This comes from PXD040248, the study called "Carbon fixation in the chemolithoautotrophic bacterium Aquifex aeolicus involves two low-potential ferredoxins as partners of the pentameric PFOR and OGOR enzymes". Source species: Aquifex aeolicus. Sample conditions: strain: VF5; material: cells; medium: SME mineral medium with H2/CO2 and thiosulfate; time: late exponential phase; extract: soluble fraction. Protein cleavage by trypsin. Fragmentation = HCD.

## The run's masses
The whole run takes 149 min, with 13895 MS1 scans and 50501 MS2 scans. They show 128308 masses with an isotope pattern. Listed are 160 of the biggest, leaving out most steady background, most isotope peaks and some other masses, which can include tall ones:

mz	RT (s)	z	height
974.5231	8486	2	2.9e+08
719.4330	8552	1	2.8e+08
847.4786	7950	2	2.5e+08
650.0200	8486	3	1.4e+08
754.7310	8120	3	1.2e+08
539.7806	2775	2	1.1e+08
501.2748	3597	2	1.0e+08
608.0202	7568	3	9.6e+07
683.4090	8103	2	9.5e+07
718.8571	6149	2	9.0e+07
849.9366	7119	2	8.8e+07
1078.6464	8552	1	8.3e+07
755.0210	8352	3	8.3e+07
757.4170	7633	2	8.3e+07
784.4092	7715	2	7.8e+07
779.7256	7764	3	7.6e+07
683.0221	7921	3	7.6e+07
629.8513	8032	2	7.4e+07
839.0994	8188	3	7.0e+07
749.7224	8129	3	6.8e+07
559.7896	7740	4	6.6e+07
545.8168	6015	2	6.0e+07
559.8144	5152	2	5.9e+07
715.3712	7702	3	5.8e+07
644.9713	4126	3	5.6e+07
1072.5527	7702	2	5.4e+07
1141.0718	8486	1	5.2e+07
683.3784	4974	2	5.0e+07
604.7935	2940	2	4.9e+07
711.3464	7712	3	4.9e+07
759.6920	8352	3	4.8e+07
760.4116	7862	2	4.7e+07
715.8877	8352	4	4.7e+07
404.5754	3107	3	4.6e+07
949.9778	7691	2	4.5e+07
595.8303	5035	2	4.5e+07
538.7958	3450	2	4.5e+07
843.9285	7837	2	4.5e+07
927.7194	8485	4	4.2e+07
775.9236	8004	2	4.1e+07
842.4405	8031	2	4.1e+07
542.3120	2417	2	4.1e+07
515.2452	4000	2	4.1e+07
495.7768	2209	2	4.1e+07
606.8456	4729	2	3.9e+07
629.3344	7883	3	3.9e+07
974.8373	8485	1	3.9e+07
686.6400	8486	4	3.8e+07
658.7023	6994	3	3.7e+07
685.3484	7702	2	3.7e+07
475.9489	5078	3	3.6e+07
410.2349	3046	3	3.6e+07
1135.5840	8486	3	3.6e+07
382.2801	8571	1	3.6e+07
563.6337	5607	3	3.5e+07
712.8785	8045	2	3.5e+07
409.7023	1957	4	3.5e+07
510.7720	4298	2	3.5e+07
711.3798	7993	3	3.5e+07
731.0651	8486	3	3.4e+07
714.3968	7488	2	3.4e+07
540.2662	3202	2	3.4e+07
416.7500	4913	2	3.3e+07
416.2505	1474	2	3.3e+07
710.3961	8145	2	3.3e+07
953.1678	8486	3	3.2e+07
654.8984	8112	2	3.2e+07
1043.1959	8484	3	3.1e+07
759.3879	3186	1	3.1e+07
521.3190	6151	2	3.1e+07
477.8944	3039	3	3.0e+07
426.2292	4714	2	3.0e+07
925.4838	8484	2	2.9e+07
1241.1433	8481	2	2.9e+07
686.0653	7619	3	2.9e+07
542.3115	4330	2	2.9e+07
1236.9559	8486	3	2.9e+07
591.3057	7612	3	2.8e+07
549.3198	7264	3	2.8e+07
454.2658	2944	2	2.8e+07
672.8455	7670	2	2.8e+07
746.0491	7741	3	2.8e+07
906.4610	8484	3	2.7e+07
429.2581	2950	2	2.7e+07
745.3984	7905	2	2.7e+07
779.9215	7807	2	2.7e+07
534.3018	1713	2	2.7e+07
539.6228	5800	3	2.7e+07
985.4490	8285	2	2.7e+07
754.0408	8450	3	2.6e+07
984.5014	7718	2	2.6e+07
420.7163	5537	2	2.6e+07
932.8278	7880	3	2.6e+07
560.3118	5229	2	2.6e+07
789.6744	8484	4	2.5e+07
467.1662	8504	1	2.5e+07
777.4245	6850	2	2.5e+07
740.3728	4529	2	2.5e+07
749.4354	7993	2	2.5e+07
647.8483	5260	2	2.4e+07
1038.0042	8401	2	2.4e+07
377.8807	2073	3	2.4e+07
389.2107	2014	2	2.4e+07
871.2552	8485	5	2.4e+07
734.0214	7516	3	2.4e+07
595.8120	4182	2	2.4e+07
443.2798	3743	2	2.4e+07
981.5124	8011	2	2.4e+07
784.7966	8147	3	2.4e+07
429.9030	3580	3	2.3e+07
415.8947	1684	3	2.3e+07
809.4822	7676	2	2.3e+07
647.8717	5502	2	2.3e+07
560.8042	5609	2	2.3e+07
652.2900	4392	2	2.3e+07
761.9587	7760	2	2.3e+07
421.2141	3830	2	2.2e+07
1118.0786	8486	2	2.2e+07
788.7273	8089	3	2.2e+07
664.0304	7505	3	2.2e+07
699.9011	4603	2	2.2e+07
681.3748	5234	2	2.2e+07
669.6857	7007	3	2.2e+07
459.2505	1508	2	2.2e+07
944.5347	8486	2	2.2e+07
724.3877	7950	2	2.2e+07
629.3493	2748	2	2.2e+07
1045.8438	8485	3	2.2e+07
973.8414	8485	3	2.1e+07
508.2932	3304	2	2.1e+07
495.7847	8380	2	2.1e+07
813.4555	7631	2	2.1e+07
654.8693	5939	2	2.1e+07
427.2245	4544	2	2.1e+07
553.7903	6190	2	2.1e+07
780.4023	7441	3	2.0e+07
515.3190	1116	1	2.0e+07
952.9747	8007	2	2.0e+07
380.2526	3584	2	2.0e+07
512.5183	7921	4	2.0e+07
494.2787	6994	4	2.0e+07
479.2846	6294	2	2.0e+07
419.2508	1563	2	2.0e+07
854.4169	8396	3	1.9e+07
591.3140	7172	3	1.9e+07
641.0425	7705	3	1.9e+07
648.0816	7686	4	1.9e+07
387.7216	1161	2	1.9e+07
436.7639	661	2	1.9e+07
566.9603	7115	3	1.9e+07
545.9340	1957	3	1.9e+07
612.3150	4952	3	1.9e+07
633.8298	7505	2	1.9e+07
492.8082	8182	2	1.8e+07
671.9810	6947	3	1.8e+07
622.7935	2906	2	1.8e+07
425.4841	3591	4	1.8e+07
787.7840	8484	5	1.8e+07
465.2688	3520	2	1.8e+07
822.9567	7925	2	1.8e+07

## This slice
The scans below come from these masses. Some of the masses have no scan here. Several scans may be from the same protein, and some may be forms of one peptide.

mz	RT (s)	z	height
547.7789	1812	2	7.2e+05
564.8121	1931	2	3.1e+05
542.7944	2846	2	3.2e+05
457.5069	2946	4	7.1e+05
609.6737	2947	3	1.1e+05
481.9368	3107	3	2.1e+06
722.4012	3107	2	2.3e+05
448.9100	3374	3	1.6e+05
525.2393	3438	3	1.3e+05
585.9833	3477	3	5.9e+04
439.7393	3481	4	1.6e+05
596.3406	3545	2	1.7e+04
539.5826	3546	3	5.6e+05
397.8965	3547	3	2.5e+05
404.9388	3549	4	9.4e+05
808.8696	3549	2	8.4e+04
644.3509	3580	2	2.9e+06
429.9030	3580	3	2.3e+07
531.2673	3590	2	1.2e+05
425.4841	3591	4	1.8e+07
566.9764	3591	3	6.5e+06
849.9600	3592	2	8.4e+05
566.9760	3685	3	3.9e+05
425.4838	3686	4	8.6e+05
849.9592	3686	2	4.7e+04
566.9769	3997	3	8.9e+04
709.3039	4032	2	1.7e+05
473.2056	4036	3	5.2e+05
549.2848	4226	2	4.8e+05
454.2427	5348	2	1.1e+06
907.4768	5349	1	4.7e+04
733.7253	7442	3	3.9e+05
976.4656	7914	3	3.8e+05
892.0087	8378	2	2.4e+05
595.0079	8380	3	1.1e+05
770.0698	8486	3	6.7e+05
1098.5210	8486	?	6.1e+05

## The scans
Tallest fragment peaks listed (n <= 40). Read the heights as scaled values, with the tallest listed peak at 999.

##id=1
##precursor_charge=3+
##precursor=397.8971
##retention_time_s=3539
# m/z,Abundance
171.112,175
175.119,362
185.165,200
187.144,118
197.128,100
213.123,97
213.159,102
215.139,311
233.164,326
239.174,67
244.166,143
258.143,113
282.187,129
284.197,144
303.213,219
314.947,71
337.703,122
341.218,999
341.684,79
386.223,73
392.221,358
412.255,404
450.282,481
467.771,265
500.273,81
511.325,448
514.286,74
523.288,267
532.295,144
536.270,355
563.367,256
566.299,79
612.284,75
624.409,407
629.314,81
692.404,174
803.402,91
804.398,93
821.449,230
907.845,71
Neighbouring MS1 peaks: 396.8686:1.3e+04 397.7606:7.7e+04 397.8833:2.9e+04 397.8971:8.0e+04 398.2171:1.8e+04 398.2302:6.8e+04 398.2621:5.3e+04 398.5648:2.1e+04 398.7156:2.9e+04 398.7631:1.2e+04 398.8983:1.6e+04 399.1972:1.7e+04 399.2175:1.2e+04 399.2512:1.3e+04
Peptide candidates:
1) KELEELFKR 99%
Fragment matches:
175.119: y1
258.143: b2
282.187: y4^2+
303.213: y2
337.703: y5-H2O^2+
392.221: precursor-NH3^3+
450.282: y3
467.771: y7^2+
500.273: b4
523.288: y8-H2O^2+
532.295: y8^2+
563.367: y4
612.284: b5-NH3
629.314: b5
692.404: y5
821.449: y6
Looks chimeric with: GLIVAPPK/2 at m/z 397.76, with b2 171.112, y2 244.166, b3 284.197, y3 341.218, y4 412.255, y5 511.325, y6 624.409

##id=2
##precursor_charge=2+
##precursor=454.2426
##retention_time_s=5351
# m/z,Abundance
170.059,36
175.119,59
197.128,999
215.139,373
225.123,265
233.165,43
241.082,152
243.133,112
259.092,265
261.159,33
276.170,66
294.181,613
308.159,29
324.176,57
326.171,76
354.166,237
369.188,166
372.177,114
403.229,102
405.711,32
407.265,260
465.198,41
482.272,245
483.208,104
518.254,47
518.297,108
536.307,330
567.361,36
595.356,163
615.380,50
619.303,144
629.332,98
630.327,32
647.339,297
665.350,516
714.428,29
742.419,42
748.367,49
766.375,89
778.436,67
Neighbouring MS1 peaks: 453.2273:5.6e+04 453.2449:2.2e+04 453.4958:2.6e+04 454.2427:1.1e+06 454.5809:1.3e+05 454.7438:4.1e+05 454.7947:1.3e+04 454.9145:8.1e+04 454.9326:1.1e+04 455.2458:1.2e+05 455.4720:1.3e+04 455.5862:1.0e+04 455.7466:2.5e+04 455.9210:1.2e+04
Peptide candidates:
1) ELEELFK 95%
Fragment matches:
215.139: a2
225.123: b2-H2O
233.165: internal LF-CO
241.082: internal EE-H2O
243.133: b2
259.092: internal EE
261.159: internal LF
276.170: y2-H2O
294.181: y2
324.176: y5-H2O^2+
354.166: b3-H2O
372.177: b3
407.265: y3
483.208: b4-H2O
518.297: y4-H2O
536.307: y4
647.339: y5-H2O
665.350: y5
778.436: y6

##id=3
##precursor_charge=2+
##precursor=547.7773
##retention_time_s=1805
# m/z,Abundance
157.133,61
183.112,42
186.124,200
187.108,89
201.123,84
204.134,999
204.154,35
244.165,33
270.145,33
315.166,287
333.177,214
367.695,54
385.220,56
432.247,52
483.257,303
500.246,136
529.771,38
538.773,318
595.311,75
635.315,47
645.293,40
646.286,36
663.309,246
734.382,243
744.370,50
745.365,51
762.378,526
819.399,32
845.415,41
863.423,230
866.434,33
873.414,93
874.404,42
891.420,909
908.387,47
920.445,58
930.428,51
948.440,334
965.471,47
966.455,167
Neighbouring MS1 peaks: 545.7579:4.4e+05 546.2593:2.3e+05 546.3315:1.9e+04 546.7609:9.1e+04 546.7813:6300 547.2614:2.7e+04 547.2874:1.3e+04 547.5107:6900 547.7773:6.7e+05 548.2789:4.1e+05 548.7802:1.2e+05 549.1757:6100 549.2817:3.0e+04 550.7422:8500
Peptide candidates:
1) EVRDYVEGK 99%
Fragment matches:
186.124: y2-H2O
187.108: y2-NH3
201.123: a2
204.134: y2
315.166: y3-H2O
333.177: y3
385.220: b3
432.247: y4
483.257: y8^2+
500.246: b4
538.773: precursor-H2O^2+
595.311: y5
635.315: a5
645.293: b5-H2O
646.286: b5-NH3
663.309: b5
734.382: a6
744.370: b6-H2O
762.378: b6
863.423: a7
866.434: y7
873.414: b7-H2O
891.420: b7
920.445: a8
930.428: b8-H2O
948.440: b8

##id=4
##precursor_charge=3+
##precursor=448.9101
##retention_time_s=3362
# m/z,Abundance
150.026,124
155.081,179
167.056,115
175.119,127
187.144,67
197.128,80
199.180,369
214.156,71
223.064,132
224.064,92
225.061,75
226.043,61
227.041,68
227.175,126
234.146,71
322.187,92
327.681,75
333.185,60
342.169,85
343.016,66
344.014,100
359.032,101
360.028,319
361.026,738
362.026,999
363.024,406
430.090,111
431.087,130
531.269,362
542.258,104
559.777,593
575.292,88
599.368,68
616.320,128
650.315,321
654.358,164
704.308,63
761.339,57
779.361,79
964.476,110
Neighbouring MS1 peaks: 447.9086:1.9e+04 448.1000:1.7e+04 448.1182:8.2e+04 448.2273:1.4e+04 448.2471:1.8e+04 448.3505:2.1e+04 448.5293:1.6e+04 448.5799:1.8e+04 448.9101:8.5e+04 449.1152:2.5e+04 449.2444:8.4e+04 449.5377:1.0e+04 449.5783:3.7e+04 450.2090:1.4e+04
Peptide candidates:
1) ILGPGKEPD(+57.02)FSK 70%
Fragment matches:
199.180: a2
227.175: b2
234.146: y2
531.269: y9^2+
559.777: y10^2+
616.320: y11^2+
650.315: y5
779.361: y6
964.476: y8

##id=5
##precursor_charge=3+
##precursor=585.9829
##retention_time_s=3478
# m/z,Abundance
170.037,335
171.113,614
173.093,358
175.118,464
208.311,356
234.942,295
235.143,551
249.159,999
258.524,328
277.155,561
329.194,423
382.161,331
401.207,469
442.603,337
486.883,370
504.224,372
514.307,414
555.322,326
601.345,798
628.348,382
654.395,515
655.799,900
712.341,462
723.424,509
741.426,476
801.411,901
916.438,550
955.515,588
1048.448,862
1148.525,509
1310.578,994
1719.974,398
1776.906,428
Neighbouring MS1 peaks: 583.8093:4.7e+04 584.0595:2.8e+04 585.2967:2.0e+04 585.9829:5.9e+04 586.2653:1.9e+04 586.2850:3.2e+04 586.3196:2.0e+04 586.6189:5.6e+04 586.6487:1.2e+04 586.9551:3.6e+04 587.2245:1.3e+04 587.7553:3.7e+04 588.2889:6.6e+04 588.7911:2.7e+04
Peptide candidates:
1) VRIEGVSVDAESGK(+57.02)PR 60%
Fragment matches:
175.118: y1
401.207: y7^2+
514.307: y4
555.322: b5
601.345: y5
654.395: b6
723.424: b7-H2O
741.426: b7
801.411: y7
916.438: y8
955.515: b9

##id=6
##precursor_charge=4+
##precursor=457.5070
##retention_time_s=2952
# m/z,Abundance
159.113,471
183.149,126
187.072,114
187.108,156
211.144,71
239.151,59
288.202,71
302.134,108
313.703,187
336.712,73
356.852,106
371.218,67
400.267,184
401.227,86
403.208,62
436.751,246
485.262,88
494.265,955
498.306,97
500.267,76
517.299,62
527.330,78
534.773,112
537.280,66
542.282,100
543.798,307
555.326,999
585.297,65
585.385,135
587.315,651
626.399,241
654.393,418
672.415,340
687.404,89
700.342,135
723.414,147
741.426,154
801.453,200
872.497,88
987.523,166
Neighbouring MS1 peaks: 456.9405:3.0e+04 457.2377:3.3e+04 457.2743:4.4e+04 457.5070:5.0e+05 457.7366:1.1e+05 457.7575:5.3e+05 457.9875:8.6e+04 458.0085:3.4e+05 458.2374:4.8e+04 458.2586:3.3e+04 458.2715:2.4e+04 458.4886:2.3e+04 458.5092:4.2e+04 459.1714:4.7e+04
Peptide candidates:
1) VRIEGVSVDAESGKPRK 99%
Fragment matches:
159.113: internal VS-CO
187.072: internal EG
187.108: internal VS
239.151: b2-NH3
302.134: internal SVD
336.712: y6^2+
371.218: b7^2+
400.267: y3
436.751: y8^2+
485.262: y9-H2O^2+
494.265: y9^2+
498.306: b4
527.330: a5
543.798: y10^2+
555.326: b5
585.385: y5
587.315: y11^2+
626.399: a6
654.393: b6
672.415: y6
723.414: b7-H2O
741.426: b7
801.453: y7
872.497: y8
987.523: y9

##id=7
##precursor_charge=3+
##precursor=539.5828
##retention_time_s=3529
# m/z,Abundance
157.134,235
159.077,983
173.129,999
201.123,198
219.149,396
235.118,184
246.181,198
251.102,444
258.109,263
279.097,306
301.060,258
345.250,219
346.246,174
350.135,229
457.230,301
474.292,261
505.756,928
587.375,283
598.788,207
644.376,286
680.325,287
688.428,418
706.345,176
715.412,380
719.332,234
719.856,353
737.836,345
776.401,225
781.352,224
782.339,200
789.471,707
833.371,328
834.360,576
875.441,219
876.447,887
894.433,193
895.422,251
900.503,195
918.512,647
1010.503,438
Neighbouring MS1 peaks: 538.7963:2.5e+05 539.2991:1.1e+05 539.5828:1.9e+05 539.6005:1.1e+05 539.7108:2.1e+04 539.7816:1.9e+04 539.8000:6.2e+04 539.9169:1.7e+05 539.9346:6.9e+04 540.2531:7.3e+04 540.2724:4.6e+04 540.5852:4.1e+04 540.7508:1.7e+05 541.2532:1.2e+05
Peptide candidates:
1) AADYADPHEWDKAK 99%
Fragment matches:
201.123: y2-NH3
258.109: b3
346.246: y3
350.135: internal ADY
457.230: y7^2+
505.756: y8^2+
598.788: y10^2+
680.325: y11^2+
737.836: y12^2+
776.401: y6
1010.503: y8
Looks chimeric with: SAETTLEVVK/2 at m/z 538.80, with b2 159.077, y2 246.181, y3 345.250, y4 474.292, y5 587.375, y6 688.428, y7 789.471, y8 918.512

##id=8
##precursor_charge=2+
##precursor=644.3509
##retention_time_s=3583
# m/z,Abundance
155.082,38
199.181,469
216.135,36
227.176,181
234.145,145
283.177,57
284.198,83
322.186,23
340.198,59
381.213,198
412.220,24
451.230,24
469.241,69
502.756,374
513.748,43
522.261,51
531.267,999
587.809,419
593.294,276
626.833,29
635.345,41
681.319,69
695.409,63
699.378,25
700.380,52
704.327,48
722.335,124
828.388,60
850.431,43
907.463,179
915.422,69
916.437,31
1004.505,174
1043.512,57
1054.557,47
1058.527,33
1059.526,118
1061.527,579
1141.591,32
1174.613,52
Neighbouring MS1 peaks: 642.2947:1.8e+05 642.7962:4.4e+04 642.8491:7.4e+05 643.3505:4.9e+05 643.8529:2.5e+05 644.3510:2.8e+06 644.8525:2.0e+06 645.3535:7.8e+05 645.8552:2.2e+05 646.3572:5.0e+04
Peptide candidates:
1) ILGPGKEPDFSK 99%
Fragment matches:
155.082: internal GP
199.181: a2
216.135: y2-H2O
227.176: b2
234.145: y2
283.177: internal PGK
284.198: b3
340.198: internal GPGK
381.213: y3
412.220: internal PGKE
502.756: y9^2+
522.261: y10-H2O^2+
531.267: y10^2+
587.809: y11^2+
593.294: y5
635.345: precursor-H2O^2+
695.409: b7
704.327: y6-H2O
722.335: y6
850.431: y7
1004.505: y9
1043.512: y10-H2O
1054.557: b10
1061.527: y10
1141.591: b11
1174.613: y11

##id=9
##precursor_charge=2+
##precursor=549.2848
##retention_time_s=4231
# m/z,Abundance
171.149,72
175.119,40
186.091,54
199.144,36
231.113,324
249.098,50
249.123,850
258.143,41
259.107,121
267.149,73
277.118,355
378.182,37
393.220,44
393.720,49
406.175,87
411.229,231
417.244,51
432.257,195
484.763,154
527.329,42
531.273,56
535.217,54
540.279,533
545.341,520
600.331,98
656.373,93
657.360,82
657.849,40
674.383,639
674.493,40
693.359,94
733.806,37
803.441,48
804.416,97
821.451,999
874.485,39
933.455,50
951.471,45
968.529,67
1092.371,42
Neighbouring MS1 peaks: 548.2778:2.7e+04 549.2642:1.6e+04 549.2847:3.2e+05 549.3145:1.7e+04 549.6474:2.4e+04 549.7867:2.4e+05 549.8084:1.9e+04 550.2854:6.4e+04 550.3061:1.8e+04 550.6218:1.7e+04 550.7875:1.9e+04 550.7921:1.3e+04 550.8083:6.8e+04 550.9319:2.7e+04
Peptide candidates:
1) EFFELREK 99%
Fragment matches:
249.123: a2
258.143: y2-H2O
259.107: b2-H2O
277.118: b2
406.175: b3-H2O
411.229: y6^2+
432.257: y3
484.763: y7^2+
527.329: y4-H2O
535.217: b4-H2O
540.279: precursor-H2O^2+
545.341: y4
656.373: y5-H2O
657.360: y5-NH3
674.383: y5
803.441: y6-H2O
821.451: y6
933.455: b7-H2O
968.529: y7

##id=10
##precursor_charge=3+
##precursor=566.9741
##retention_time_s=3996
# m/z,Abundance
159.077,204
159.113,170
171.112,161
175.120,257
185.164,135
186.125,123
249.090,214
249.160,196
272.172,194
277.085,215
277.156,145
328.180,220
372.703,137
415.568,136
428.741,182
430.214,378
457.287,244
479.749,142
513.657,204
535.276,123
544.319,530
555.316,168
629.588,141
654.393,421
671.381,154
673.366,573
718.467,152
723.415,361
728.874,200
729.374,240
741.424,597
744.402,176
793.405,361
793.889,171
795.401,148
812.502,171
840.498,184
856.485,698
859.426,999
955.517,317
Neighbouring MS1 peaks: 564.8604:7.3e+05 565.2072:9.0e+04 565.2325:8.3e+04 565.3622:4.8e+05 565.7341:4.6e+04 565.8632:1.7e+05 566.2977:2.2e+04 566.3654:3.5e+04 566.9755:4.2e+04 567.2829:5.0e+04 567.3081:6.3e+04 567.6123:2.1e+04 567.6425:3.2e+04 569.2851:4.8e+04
Relative to scan 6, the neutral mass is about 128.10 Da lighter. Recurring here: that scan's b5, b6 and b7. Moved by the same mass: that scan's y3 to 272.172 (y2 here), y5 to 457.287 (y4 here), y6 to 544.319 (y5 here), y7 to 673.366 (y6 here), y8 to 744.402 (y7 here).
Peptide candidates:
1) VRIEGVSVDAESGKPR 99%
Fragment matches:
175.120: y1
186.125: internal GK
272.172: y2
328.180: y6-H2O^2+
372.703: y7^2+
430.214: y8^2+
457.287: y4
479.749: y9^2+
544.319: y5
555.316: b5
654.393: b6
673.366: y6
723.415: b7-H2O
741.424: b7
744.402: y7
812.502: a8
840.498: b8
859.426: y8
955.517: b9

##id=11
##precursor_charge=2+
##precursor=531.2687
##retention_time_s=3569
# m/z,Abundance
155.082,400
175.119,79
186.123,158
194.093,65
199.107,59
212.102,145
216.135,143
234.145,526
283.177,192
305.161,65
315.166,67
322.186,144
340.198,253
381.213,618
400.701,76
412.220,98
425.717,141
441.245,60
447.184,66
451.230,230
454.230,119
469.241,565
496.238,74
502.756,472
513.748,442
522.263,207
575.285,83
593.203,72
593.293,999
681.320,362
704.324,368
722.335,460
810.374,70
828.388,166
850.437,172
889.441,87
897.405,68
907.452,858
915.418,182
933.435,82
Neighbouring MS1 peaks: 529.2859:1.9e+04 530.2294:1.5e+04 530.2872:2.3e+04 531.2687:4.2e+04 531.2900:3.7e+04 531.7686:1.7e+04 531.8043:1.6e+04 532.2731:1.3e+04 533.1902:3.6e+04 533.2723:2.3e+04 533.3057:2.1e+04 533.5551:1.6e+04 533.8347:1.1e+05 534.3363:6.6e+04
Relative to scan 8, this peptide measures about 226.16 Da lighter. Recurring here: scan 8's y2, y3, y5, y6, y7 and y9^2+. Shifted by that mass: that scan's b7 to 469.241 (b5 here), b10 to 828.388 (b8 here), b11 to 915.418 (b9 here).
Peptide candidates:
1) GPGKEPDFSK 99%
Fragment matches:
155.082: b2
186.123: internal GK
194.093: b3-H2O
212.102: b3
216.135: y2-H2O
234.145: y2
283.177: internal PGK
315.166: internal GKE
322.186: b4-H2O
340.198: b4
381.213: y3
412.220: internal PGKE
425.717: y7^2+
441.245: a5
451.230: b5-H2O
454.230: y8^2+
469.241: b5
496.238: y4
502.756: y9^2+
522.263: precursor-H2O^2+
575.285: y5-H2O
593.293: y5
681.320: b7
704.324: y6-H2O
722.335: y6
810.374: b8-H2O
828.388: b8
850.437: y7
889.441: y8-H2O
897.405: b9-H2O
907.452: y8
915.418: b9

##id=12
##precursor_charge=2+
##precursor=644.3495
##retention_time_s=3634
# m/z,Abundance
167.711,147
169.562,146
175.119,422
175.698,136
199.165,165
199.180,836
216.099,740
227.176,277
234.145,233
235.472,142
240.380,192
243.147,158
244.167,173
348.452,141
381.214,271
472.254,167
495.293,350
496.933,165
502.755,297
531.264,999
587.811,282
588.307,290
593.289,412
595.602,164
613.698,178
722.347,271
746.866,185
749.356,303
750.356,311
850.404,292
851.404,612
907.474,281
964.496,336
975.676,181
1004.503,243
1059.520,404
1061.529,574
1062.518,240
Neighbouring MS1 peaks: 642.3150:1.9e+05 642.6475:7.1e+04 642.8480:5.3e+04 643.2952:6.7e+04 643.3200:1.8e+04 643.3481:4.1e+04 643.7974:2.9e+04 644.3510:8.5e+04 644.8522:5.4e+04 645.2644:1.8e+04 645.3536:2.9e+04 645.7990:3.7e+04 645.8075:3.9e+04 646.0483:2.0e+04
Same precursor as scan 8. Shared peaks include scan 8's y3, y5, y6, y9, y9^2+, y10, y10^2+ and y11^2+.
Peptide candidates:
1) ILGPGKEPDFSK 99%
Fragment matches:
199.180: a2
227.176: b2
234.145: y2
381.214: y3
502.755: y9^2+
531.264: y10^2+
587.811: y11^2+
593.289: y5
722.347: y6
907.474: b9
1004.503: y9
1061.529: y10

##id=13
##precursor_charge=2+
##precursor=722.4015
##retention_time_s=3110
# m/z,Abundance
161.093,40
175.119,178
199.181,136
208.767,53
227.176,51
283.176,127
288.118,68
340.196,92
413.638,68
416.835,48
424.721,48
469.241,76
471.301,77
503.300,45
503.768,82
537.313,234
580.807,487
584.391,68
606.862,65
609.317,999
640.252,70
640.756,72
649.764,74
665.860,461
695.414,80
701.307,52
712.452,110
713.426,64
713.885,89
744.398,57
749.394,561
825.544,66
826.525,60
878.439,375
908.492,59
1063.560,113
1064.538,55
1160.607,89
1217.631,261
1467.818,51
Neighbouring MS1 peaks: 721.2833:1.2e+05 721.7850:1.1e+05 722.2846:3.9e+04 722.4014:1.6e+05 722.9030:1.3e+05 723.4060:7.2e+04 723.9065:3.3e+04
Relative to scan 8, the neutral mass is about 156.10 Da heavier. Recurring here: scan 8's b2 and b7. Moved by the same mass, divided by the ion's charge: scan 8's y3 to 537.313 (y4 here), y5 to 749.394 (y6 here), y6 to 878.439 (y7 here), y9 to 1160.607 (y10 here), y9^2+ to 580.807 (y10^2+ here).
Peptide candidates:
1) ILGPGKEPDFSKR 99%
Fragment matches:
175.119: y1
199.181: a2
227.176: b2
283.176: internal PGK
340.196: internal GPGK
503.768: y8^2+
537.313: y4
580.807: y10^2+
609.317: y11^2+
665.860: y12^2+
695.414: b7
713.885: precursor-NH3^2+
749.394: y6
878.439: y7
1063.560: y9
1160.607: y10
1217.631: y11

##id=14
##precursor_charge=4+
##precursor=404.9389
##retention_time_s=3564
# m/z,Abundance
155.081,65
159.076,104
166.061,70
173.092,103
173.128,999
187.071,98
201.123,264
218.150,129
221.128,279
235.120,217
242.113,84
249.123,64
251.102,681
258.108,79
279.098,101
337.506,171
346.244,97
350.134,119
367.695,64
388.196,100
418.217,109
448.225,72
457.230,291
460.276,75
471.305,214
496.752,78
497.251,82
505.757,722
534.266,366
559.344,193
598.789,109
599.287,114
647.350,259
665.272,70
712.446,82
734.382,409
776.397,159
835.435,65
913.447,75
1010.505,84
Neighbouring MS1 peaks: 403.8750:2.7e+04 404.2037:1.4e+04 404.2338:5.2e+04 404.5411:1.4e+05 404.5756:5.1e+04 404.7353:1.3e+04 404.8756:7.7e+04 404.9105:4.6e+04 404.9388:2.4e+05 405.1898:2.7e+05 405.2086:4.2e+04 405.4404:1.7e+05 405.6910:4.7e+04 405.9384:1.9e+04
Same neutral mass as scan 7, in a different charge state. Shared peaks include that scan's b3, y3, y6, y7^2+, y8, y8^2+ and y10^2+.
Peptide candidates:
1) AADYADPHEWDKAK 99%
Fragment matches:
201.123: y2-NH3
218.150: y2
258.108: b3
337.506: y8^3+
346.244: y3
350.134: internal ADY
448.225: y7-H2O^2+
457.230: y7^2+
496.752: y8-H2O^2+
497.251: y8-H2O^2+ M+1
505.757: y8^2+
598.789: y10^2+
599.287: y10^2+ M+1
647.350: y5
665.272: internal PHEWD
776.397: y6
913.447: y7
1010.505: y8

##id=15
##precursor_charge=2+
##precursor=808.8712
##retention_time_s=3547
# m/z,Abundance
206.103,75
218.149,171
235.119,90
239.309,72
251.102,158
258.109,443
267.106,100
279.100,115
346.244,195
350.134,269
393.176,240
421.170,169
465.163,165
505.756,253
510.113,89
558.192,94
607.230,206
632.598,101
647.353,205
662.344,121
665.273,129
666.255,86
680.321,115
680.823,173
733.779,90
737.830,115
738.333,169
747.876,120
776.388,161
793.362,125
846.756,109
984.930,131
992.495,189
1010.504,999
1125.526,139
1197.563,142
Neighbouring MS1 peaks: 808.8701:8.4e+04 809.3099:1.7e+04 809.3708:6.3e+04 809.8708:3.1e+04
Same neutral mass as scan 7, in a different charge state and at about the same time. The peaks in common include that scan's b3, y3, y6, y8, y8^2+, y11^2+ and y12^2+.
Peptide candidates:
1) AADYADPHEWDKAK 99%
Fragment matches:
218.149: y2
235.119: internal PH
258.109: b3
267.106: internal HE
346.244: y3
350.134: internal ADY
393.176: a4
421.170: b4
465.163: internal DYAD
505.756: y8^2+
607.230: b6
647.353: y5
680.321: y11^2+
680.823: y11^2+ M+1
737.830: y12^2+
738.333: y12^2+ M+1
776.388: y6
793.362: internal PHEWDK
992.495: y8-H2O
1010.504: y8
1125.526: y9

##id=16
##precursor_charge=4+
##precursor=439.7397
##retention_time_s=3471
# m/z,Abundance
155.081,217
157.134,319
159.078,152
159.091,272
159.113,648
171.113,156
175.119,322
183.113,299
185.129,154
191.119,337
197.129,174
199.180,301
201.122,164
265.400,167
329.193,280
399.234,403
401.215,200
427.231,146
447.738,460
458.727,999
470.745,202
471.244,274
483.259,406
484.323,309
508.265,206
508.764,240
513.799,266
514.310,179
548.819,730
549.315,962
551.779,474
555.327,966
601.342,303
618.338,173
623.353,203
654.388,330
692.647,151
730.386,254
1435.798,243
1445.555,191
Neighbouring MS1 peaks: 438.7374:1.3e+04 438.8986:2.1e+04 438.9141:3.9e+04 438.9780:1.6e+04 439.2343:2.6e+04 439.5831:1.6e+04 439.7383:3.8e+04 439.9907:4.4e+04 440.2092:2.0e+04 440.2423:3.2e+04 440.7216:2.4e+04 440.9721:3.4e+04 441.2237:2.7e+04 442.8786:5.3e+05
Peptide candidates:
1) VRIEGVSVDAESGK(+57.02)PR 40%
Fragment matches:
175.119: y1
201.122: y5^3+
399.234: internal RIE
401.215: y7^2+
427.231: internal SGK(+57.02)P
458.727: y8^2+
508.265: y9^2+
508.764: y9^2+ M+1
514.310: y4
551.779: y10^2+
555.327: b5
601.342: y5
654.388: b6
730.386: y6

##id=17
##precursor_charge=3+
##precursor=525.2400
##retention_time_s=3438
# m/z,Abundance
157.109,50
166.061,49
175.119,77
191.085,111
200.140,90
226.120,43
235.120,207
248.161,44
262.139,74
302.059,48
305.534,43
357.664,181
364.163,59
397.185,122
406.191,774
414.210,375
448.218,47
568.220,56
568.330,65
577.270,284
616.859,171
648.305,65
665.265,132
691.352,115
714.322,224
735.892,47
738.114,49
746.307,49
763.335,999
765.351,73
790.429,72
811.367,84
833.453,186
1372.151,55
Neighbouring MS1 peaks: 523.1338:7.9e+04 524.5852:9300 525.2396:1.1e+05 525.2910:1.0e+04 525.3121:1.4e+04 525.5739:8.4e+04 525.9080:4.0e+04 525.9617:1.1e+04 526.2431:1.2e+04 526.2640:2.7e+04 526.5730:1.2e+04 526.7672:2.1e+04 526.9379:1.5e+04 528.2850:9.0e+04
Peptide candidates:
1) RAADYADPHEWDK 99%
Fragment matches:
235.120: internal PH
262.139: y2
357.664: y5^2+
364.163: internal PHE
397.185: b4-NH3
406.191: y6^2+
414.210: b4
448.218: y3
577.270: b5
648.305: b6
665.265: y11-NH3^2+
714.322: y5
746.307: b7-NH3
763.335: b7
811.367: y6

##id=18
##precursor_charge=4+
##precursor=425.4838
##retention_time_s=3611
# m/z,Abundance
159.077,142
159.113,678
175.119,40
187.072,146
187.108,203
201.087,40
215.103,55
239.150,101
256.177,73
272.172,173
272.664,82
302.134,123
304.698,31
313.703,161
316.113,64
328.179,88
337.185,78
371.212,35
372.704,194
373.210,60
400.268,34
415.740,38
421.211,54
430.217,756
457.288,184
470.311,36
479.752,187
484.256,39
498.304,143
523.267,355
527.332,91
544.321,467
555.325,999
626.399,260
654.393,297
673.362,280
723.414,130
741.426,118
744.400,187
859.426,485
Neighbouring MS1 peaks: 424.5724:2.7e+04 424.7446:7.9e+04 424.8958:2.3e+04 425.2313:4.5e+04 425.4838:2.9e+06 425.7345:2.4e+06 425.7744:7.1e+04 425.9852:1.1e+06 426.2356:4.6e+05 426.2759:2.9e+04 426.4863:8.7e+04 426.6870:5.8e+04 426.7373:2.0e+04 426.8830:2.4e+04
Same neutral mass as scan 10, at another charge, but 6 min earlier. Shared peaks include scan 10's y4, y5, y6, y7, y7^2+, y8, y8^2+ and y9^2+.
Peptide candidates:
1) VRIEGVSVDAESGKPR 99%
Fragment matches:
159.077: internal EG-CO
159.113: internal VS-CO
175.119: y1
187.072: internal EG
187.108: internal VS
201.087: internal AE
215.103: internal VD
239.150: b2-NH3
256.177: b2
272.172: y2
272.664: y5^2+
302.134: internal SVD
316.113: internal DAE
328.179: y6-H2O^2+
337.185: y6^2+
371.212: b7^2+
372.704: y7^2+
400.268: y3
421.211: y8-H2O^2+
430.217: y8^2+
457.288: y4
470.311: a4
479.752: y9^2+
498.304: b4
523.267: y10^2+
527.332: a5
544.321: y5
555.325: b5
626.399: a6
654.393: b6
673.362: y6
723.414: b7-H2O
741.426: b7
744.400: y7
859.426: y8

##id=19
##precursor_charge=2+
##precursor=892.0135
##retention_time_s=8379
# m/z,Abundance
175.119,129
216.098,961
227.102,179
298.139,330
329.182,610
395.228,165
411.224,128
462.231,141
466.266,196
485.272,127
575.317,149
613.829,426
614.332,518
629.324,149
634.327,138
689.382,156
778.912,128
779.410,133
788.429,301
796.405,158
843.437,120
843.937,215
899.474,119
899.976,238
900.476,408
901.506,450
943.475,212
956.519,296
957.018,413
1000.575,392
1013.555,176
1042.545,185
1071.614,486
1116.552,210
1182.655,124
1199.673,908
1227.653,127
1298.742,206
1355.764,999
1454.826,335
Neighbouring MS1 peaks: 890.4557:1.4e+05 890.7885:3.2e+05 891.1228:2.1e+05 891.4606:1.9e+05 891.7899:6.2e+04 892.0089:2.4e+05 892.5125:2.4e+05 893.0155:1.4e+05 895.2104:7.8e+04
Peptide candidates:
1) SQIVGVQAVLNVITGER 90%
Fragment matches:
175.119: y1
216.098: b2
329.182: b3
411.224: b4-NH3
462.231: y4
485.272: b5
575.317: y5
788.429: y7
901.506: y8
1000.575: y9
1071.614: y10
1182.655: y11-NH3
1199.673: y11
1298.742: y12
1355.764: y13
1454.826: y14

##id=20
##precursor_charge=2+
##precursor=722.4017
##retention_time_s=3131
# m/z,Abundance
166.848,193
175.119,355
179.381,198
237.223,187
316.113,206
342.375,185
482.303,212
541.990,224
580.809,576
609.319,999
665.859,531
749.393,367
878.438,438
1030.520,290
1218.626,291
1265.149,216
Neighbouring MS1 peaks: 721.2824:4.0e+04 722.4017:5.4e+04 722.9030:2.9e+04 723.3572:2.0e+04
The same precursor as scan 13 and at about the same time. Shared peaks include that scan's y1, y6, y7, y10^2+, y11^2+ and y12^2+.
Peptide candidates:
1) ILGPGKEPDFSKR 99%
Fragment matches:
175.119: y1
580.809: y10^2+
609.319: y11^2+
665.859: y12^2+
749.393: y6
878.438: y7

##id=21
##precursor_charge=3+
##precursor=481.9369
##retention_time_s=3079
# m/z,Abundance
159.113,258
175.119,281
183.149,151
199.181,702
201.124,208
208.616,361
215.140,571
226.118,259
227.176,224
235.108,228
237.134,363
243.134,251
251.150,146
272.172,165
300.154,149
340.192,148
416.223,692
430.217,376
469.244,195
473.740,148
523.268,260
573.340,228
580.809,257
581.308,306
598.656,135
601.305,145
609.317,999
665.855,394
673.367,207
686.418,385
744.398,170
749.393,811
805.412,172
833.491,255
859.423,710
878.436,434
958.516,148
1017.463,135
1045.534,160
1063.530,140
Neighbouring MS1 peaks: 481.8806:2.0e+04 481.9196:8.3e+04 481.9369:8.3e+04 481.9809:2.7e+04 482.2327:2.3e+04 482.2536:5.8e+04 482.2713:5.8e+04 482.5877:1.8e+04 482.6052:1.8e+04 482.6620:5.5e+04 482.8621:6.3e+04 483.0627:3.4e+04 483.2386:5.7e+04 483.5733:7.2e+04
The same neutral mass as scan 20, in a different charge state. The peaks in common include scan 20's y1, y6, y7, y10^2+, y11^2+ and y12^2+.
Peptide candidates:
1) ILGPGKEPDFSKR 99%
Fragment matches:
175.119: y1
199.181: a2
227.176: b2
580.809: y10^2+
581.308: y10^2+ M+1
609.317: y11^2+
665.855: y12^2+
749.393: y6
878.436: y7
1045.534: y9-H2O
Looks chimeric with: IEGVSVDAESGKPR/3 at m/z 481.92, with b2 243.134, y2 272.172, b3 300.154, y6 673.367, y7 744.398, y8 859.423

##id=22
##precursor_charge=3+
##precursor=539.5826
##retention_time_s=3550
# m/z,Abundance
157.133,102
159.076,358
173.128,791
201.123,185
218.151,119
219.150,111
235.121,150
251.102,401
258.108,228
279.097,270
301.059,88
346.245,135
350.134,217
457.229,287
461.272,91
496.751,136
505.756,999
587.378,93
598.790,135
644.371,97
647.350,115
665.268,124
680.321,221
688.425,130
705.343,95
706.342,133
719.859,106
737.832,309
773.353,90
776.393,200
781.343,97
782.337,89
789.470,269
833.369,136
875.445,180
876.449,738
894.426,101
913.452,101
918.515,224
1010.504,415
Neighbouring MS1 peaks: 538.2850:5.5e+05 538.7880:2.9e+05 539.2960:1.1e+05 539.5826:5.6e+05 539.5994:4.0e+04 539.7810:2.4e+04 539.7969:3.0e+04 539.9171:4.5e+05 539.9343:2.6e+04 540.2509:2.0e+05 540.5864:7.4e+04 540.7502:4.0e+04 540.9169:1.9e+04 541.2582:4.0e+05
Same neutral mass as scan 14, in a different charge state and at about the same time. Recurring here: scan 14's y3, y5, y6, y7, y7^2+, y8, y8^2+ and y10^2+.
Peptide candidates:
1) AADYADPHEWDKAK 99%
Fragment matches:
201.123: y2-NH3
218.151: y2
235.121: internal PH
251.102: internal DY-CO
258.108: b3
279.097: internal DY
346.245: y3
350.134: internal ADY
457.229: y7^2+
461.272: y4
496.751: y8-H2O^2+
505.756: y8^2+
598.790: y10^2+
647.350: y5
665.268: internal PHEWD
680.321: y11^2+
737.832: y12^2+
773.353: y13^2+
776.393: y6
913.452: y7
1010.504: y8
Looks chimeric with: SAETTLEVVK/2 at m/z 538.80, with b2 159.076, y5 587.378, y6 688.425, y7 789.470, y8 918.515

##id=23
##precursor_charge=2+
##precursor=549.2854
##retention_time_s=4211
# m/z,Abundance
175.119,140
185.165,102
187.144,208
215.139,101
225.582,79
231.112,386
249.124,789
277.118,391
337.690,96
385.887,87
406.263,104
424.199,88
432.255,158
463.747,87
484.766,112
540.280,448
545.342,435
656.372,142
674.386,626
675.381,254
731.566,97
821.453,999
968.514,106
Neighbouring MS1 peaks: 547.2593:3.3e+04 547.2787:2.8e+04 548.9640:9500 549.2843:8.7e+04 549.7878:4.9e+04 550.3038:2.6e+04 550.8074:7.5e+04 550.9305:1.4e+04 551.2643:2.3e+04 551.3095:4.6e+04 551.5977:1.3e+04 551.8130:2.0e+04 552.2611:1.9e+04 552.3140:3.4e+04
The same precursor as scan 9 and at about the same time. The peaks in common include that scan's b2, y3, y4, y5, y6, y7 and y7^2+.
Peptide candidates:
1) EFFELREK 99%
Fragment matches:
249.124: a2
277.118: b2
337.690: y5^2+
432.255: y3
484.766: y7^2+
540.280: precursor-H2O^2+
545.342: y4
656.372: y5-H2O
674.386: y5
821.453: y6
968.514: y7

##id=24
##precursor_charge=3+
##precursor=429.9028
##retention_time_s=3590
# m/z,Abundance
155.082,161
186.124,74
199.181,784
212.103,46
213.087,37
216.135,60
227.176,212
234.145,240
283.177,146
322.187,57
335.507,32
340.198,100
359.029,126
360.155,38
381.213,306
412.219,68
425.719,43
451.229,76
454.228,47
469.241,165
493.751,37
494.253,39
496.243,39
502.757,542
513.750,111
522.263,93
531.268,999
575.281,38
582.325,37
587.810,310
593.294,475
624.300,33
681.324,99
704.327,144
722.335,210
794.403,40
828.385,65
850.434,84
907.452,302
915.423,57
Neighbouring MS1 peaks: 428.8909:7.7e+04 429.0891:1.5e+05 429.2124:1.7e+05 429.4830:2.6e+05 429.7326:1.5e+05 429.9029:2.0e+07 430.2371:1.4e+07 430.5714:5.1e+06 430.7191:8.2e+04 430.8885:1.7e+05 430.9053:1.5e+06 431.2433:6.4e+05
The same neutral mass as scan 8, at another charge and at about the same time. The peaks in common include scan 8's y2, y3, y5, y6, y7, y9^2+, y10^2+ and y11^2+.
Peptide candidates:
1) ILGPGKEPDFSK 99%
Fragment matches:
155.082: internal GP
186.124: internal GK
199.181: a2
212.103: internal GPG
213.087: internal PD
216.135: y2-H2O
227.176: b2
234.145: y2
283.177: internal PGK
335.507: y9^3+
340.198: internal GPGK
360.155: internal PDF
381.213: y3
412.219: internal PGKE
425.719: y7^2+
454.228: y8^2+
493.751: y9-H2O^2+
494.253: y9-H2O^2+ M+1
496.243: y4
502.757: y9^2+
522.263: y10-H2O^2+
531.268: y10^2+
575.281: y5-H2O
587.810: y11^2+
593.294: y5
624.300: internal PGKEPD
704.327: y6-H2O
722.335: y6
850.434: y7
907.452: y8

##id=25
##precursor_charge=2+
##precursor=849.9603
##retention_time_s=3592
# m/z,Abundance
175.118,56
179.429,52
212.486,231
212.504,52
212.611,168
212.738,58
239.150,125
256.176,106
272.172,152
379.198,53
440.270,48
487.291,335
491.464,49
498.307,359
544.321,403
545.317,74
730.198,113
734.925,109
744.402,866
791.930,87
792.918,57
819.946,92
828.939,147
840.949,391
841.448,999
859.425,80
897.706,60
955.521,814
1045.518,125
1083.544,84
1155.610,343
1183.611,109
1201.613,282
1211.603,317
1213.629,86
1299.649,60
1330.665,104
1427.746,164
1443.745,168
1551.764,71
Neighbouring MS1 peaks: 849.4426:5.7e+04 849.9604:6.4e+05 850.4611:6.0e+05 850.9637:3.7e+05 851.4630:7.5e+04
Same neutral mass as scan 18, at another charge and at about the same time. Shared peaks include that scan's b2, b4, y1, y2, y5, y7 and y8.
Peptide candidates:
1) VRIEGVSVDAESGKPR 99%
Fragment matches:
175.118: y1
239.150: b2-NH3
256.176: b2
272.172: y2
440.270: y4-NH3
498.307: b4
544.321: y5
744.402: y7
840.949: precursor-H2O^2+
841.448: precursor-NH3^2+
859.425: y8
955.521: b9
1045.518: y10
1155.610: b11
1183.611: y12-H2O
1201.613: y12
1299.649: b13
1330.665: y13
1427.746: b14
1443.745: y14

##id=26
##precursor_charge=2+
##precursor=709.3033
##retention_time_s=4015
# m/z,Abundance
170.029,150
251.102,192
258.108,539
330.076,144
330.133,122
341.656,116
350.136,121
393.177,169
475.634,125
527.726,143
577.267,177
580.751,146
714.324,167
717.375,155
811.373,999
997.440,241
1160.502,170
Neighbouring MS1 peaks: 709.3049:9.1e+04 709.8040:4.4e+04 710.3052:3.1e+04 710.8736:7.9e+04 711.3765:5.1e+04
Relative to scan 17, this peptide measures about 156.11 Da lighter. Shared peaks include that scan's y5 and y6. Moved by the same mass: scan 17's b4 to 258.108 (b3 here).
Peptide candidates:
1) AADYADPHEWDK 90%
Fragment matches:
258.108: b3
350.136: internal ADY
577.267: y4
580.751: y9^2+
714.324: y5
811.373: y6
997.440: y8
1160.502: y9

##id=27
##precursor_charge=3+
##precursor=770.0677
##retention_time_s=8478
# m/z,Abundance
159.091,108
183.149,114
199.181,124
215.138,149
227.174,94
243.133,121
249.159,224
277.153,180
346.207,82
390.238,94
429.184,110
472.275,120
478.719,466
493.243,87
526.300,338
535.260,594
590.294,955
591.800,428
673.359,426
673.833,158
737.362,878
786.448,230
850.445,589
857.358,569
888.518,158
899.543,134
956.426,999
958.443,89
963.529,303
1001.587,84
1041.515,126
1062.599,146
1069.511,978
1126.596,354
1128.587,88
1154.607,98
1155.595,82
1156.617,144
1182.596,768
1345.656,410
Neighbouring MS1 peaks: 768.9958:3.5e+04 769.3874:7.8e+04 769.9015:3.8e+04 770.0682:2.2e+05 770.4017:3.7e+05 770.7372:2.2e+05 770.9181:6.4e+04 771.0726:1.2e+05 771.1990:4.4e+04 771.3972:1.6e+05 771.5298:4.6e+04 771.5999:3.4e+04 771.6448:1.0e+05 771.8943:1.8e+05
Peptide candidates:
1) REPTDEEVLLYILFPM(+15.99)QAK 99%
Fragment matches:
199.181: internal LL-CO
227.174: internal LL
249.159: internal LY-CO
277.153: internal LY
346.207: y3
390.238: internal LLY
429.184: b7^2+
478.719: b8^2+
493.243: y4
526.300: y5-CH4SO
535.260: b9^2+
590.294: y5
591.800: b10^2+
673.359: y6-CH4SO
737.362: y6
786.448: y7-CH4SO
850.445: y7
857.358: b7
956.426: b8
963.529: y8
1041.515: a9
1062.599: y9-CH4SO
1069.511: b9
1126.596: y9
1154.607: a10
1182.596: b10
1345.656: b11

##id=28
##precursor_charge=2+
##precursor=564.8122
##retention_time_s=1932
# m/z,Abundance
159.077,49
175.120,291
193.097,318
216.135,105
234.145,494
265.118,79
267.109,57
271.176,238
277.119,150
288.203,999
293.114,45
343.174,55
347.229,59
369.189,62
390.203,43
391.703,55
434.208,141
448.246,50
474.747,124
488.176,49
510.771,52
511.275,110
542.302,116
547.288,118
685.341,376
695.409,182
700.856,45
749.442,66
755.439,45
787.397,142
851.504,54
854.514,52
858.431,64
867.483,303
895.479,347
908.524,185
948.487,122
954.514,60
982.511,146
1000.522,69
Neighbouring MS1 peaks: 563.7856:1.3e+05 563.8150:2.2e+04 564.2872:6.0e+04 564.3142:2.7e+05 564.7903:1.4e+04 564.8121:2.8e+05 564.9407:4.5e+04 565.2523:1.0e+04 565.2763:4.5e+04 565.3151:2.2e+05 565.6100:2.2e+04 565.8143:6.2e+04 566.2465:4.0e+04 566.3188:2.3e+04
Peptide candidates:
1) (+57.02)-YGRPPGPISK 85%
Fragment matches:
193.097: a1
216.135: y2-H2O
234.145: y2
343.174: b6^2+
347.229: y3
391.703: b7^2+
448.246: b8^2+
685.341: b6
695.409: y7
851.504: y8
867.483: a8
895.479: b8
908.524: y9
954.514: a9
982.511: b9

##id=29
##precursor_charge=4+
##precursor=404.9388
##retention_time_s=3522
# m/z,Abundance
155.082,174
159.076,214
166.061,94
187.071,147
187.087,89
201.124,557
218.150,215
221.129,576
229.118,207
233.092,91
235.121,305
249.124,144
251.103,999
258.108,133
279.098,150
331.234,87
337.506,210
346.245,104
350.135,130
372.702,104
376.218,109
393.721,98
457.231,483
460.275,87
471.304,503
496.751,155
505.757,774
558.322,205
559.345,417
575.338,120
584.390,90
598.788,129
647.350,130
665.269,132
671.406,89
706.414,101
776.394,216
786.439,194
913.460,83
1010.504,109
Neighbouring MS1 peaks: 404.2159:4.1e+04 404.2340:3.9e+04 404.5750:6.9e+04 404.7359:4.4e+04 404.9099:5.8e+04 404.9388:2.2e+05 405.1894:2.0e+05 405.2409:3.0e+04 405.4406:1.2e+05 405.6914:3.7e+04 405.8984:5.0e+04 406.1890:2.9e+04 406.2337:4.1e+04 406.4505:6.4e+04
Same neutral mass as scan 22, in a different charge state and at about the same time. Shared peaks include scan 22's y3, y5, y6, y7, y7^2+, y8, y8^2+ and y10^2+.
Peptide candidates:
1) AADYADPHEWDKAK 99%
Fragment matches:
201.124: y2-NH3
218.150: y2
258.108: b3
337.506: y8^3+
346.245: y3
350.135: internal ADY
457.231: y7^2+
496.751: y8-H2O^2+
505.757: y8^2+
598.788: y10^2+
647.350: y5
665.269: internal PHEWD
776.394: y6
913.460: y7
1010.504: y8

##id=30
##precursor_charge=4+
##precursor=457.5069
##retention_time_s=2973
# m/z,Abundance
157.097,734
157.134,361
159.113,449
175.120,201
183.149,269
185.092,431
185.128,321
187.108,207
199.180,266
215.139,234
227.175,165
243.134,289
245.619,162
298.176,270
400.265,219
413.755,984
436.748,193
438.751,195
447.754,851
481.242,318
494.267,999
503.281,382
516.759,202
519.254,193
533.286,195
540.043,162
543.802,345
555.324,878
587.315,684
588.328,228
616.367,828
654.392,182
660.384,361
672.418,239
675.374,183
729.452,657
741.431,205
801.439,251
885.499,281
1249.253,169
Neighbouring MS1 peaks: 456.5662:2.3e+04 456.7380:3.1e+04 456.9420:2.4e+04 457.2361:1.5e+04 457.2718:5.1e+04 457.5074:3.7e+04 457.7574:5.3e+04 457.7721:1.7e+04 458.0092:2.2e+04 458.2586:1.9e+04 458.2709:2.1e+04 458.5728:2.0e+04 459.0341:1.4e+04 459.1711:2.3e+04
The same precursor as scan 6 and at about the same time. The peaks in common include scan 6's b6, b7, y3, y6, y8^2+, y9^2+, y10^2+ and y11^2+.
Peptide candidates:
1) VRIEGVSVDAESGKPRK 90%
Fragment matches:
400.265: y3
436.748: y8^2+
494.267: y9^2+
543.802: y10^2+
555.324: b5
587.315: y11^2+
654.392: b6
672.418: y6
741.431: b7
Looks chimeric with: SPLIEQVK/2 at m/z 457.27, with b2 185.092, b3 298.176, y4 503.281, y5 616.367, y6 729.452

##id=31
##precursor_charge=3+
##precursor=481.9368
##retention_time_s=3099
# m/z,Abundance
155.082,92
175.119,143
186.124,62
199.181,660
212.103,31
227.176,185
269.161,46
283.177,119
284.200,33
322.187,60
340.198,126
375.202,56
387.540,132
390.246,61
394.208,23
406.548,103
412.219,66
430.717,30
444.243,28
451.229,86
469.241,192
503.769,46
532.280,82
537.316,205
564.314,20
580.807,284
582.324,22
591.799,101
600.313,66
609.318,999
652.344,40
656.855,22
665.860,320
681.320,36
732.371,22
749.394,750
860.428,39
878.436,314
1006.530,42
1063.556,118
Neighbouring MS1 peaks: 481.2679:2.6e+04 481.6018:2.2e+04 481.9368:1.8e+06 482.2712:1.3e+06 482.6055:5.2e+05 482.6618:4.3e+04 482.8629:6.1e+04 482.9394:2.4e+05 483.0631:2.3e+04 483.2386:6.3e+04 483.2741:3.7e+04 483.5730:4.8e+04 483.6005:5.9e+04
Same neutral mass as scan 13, in a different charge state and at about the same time. Recurring here: that scan's y4, y6, y7, y8^2+, y9, y10^2+, y11^2+ and y12^2+.
Peptide candidates:
1) ILGPGKEPDFSKR 99%
Fragment matches:
155.082: internal GP
175.119: y1
186.124: internal GK
199.181: a2
212.103: internal GPG
227.176: b2
269.161: y4^2+
283.177: internal PGK
284.200: b3
340.198: internal GPGK
375.202: y6^2+
387.540: y10^3+
390.246: y3
406.548: y11^3+
412.219: internal PGKE
430.717: y7-H2O^2+
444.243: y12^3+
503.769: y8^2+
532.280: y9^2+
537.316: y4
580.807: y10^2+
600.313: y11-H2O^2+
609.318: y11^2+
652.344: y5
656.855: y12-H2O^2+
665.860: y12^2+
732.371: y6-NH3
749.394: y6
860.428: y7-H2O
878.436: y7
1006.530: y8
1063.556: y9

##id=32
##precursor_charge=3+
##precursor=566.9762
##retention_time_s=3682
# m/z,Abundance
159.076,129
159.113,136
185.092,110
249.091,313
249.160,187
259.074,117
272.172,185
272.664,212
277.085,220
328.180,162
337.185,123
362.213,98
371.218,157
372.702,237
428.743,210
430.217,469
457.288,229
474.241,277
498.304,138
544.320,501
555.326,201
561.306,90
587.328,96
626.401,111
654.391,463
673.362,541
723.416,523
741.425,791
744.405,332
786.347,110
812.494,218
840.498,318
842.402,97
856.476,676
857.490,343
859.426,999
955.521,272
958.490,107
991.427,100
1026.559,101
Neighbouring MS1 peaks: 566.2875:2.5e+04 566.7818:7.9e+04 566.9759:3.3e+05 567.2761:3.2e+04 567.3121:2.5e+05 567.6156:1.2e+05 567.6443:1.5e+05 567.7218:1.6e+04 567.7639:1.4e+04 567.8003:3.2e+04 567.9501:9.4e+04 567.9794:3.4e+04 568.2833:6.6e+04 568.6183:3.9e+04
Same neutral mass as scan 18, in a different charge state. Shared peaks include scan 18's y5, y5^2+, y6, y6^2+, y7, y7^2+, y8 and y8^2+.
Peptide candidates:
1) VRIEGVSVDAESGKPR 99%
Fragment matches:
272.172: y2
272.664: y5^2+
328.180: y6-H2O^2+
337.185: y6^2+
362.213: b7-H2O^2+
371.218: b7^2+
372.702: y7^2+
430.217: y8^2+
457.288: y4
498.304: b4
544.320: y5
555.326: b5
561.306: precursor-NH3^3+
626.401: a6
654.391: b6
673.362: y6
723.416: b7-H2O
741.425: b7
744.405: y7
812.494: a8
840.498: b8
842.402: y8-NH3
859.426: y8
955.521: b9
958.490: y9
1026.559: b10

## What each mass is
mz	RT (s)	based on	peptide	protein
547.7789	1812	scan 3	EVRDYVEGK	pycA
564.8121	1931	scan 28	(+57.02)-YGRPPGPISK	pycA
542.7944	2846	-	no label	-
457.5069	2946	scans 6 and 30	VRIEGVSVDAESGKPRK	pycA
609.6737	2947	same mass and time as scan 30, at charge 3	VRIEGVSVDAESGKPRK	pycA
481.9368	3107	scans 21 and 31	ILGPGKEPDFSKR	pycA
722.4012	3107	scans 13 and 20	ILGPGKEPDFSKR	pycA
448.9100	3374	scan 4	ILGPGKEPD(+57.02)FSK (uncertain)	pycA, if the peptide is right
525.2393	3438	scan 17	RAADYADPHEWDK	pycA
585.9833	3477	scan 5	VRIEGVSVDAESGK(+57.02)PR (uncertain)	pycA, if the peptide is right
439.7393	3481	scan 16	VRIEGVSVDAESGK(+57.02)PR (only a guess)	pycA, if the peptide is right
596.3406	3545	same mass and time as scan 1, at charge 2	KELEELFKR	pycA
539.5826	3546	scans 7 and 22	AADYADPHEWDKAK	pycA
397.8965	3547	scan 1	KELEELFKR	pycA
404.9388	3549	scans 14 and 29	AADYADPHEWDKAK	pycA
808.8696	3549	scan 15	AADYADPHEWDKAK	pycA
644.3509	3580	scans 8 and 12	ILGPGKEPDFSK	pycA
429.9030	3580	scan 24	ILGPGKEPDFSK	pycA
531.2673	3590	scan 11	GPGKEPDFSK	pycA
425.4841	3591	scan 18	VRIEGVSVDAESGKPR	pycA
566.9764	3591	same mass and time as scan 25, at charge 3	VRIEGVSVDAESGKPR	pycA
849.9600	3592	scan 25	VRIEGVSVDAESGKPR	pycA
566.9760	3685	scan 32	VRIEGVSVDAESGKPR	pycA
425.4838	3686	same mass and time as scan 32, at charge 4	VRIEGVSVDAESGKPR	pycA
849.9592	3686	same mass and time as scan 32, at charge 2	VRIEGVSVDAESGKPR	pycA
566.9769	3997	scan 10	VRIEGVSVDAESGKPR	pycA
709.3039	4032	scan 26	AADYADPHEWDK	pycA
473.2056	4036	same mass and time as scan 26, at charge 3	AADYADPHEWDK	pycA
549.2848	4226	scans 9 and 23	EFFELREK	pycA
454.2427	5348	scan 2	ELEELFK	pycA
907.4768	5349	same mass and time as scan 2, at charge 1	ELEELFK	pycA
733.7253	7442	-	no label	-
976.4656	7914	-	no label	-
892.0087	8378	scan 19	SQIVGVQAVLNVITGER	pycA
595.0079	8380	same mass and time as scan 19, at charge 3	SQIVGVQAVLNVITGER	pycA
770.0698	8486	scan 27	REPTDEEVLLYILFPM(+15.99)QAK	pycA
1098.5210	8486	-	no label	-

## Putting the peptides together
- Scans 1, 2, 3, 6, 7, 8, 9, 10, 11, 12, 13, 14, 15, 17, 18, 19, 20, 21, 22, 23, 24, 25, 26, 27, 28, 29, 30, 31 and 32: 15 peptides of Pyruvate carboxylase c-terminal domain (pycA, O67484). These scans cover residues 366-382, 389-407, 413-474 and 516-532 of its 655 residues. Scans 4, 5 and 16 may belong here too.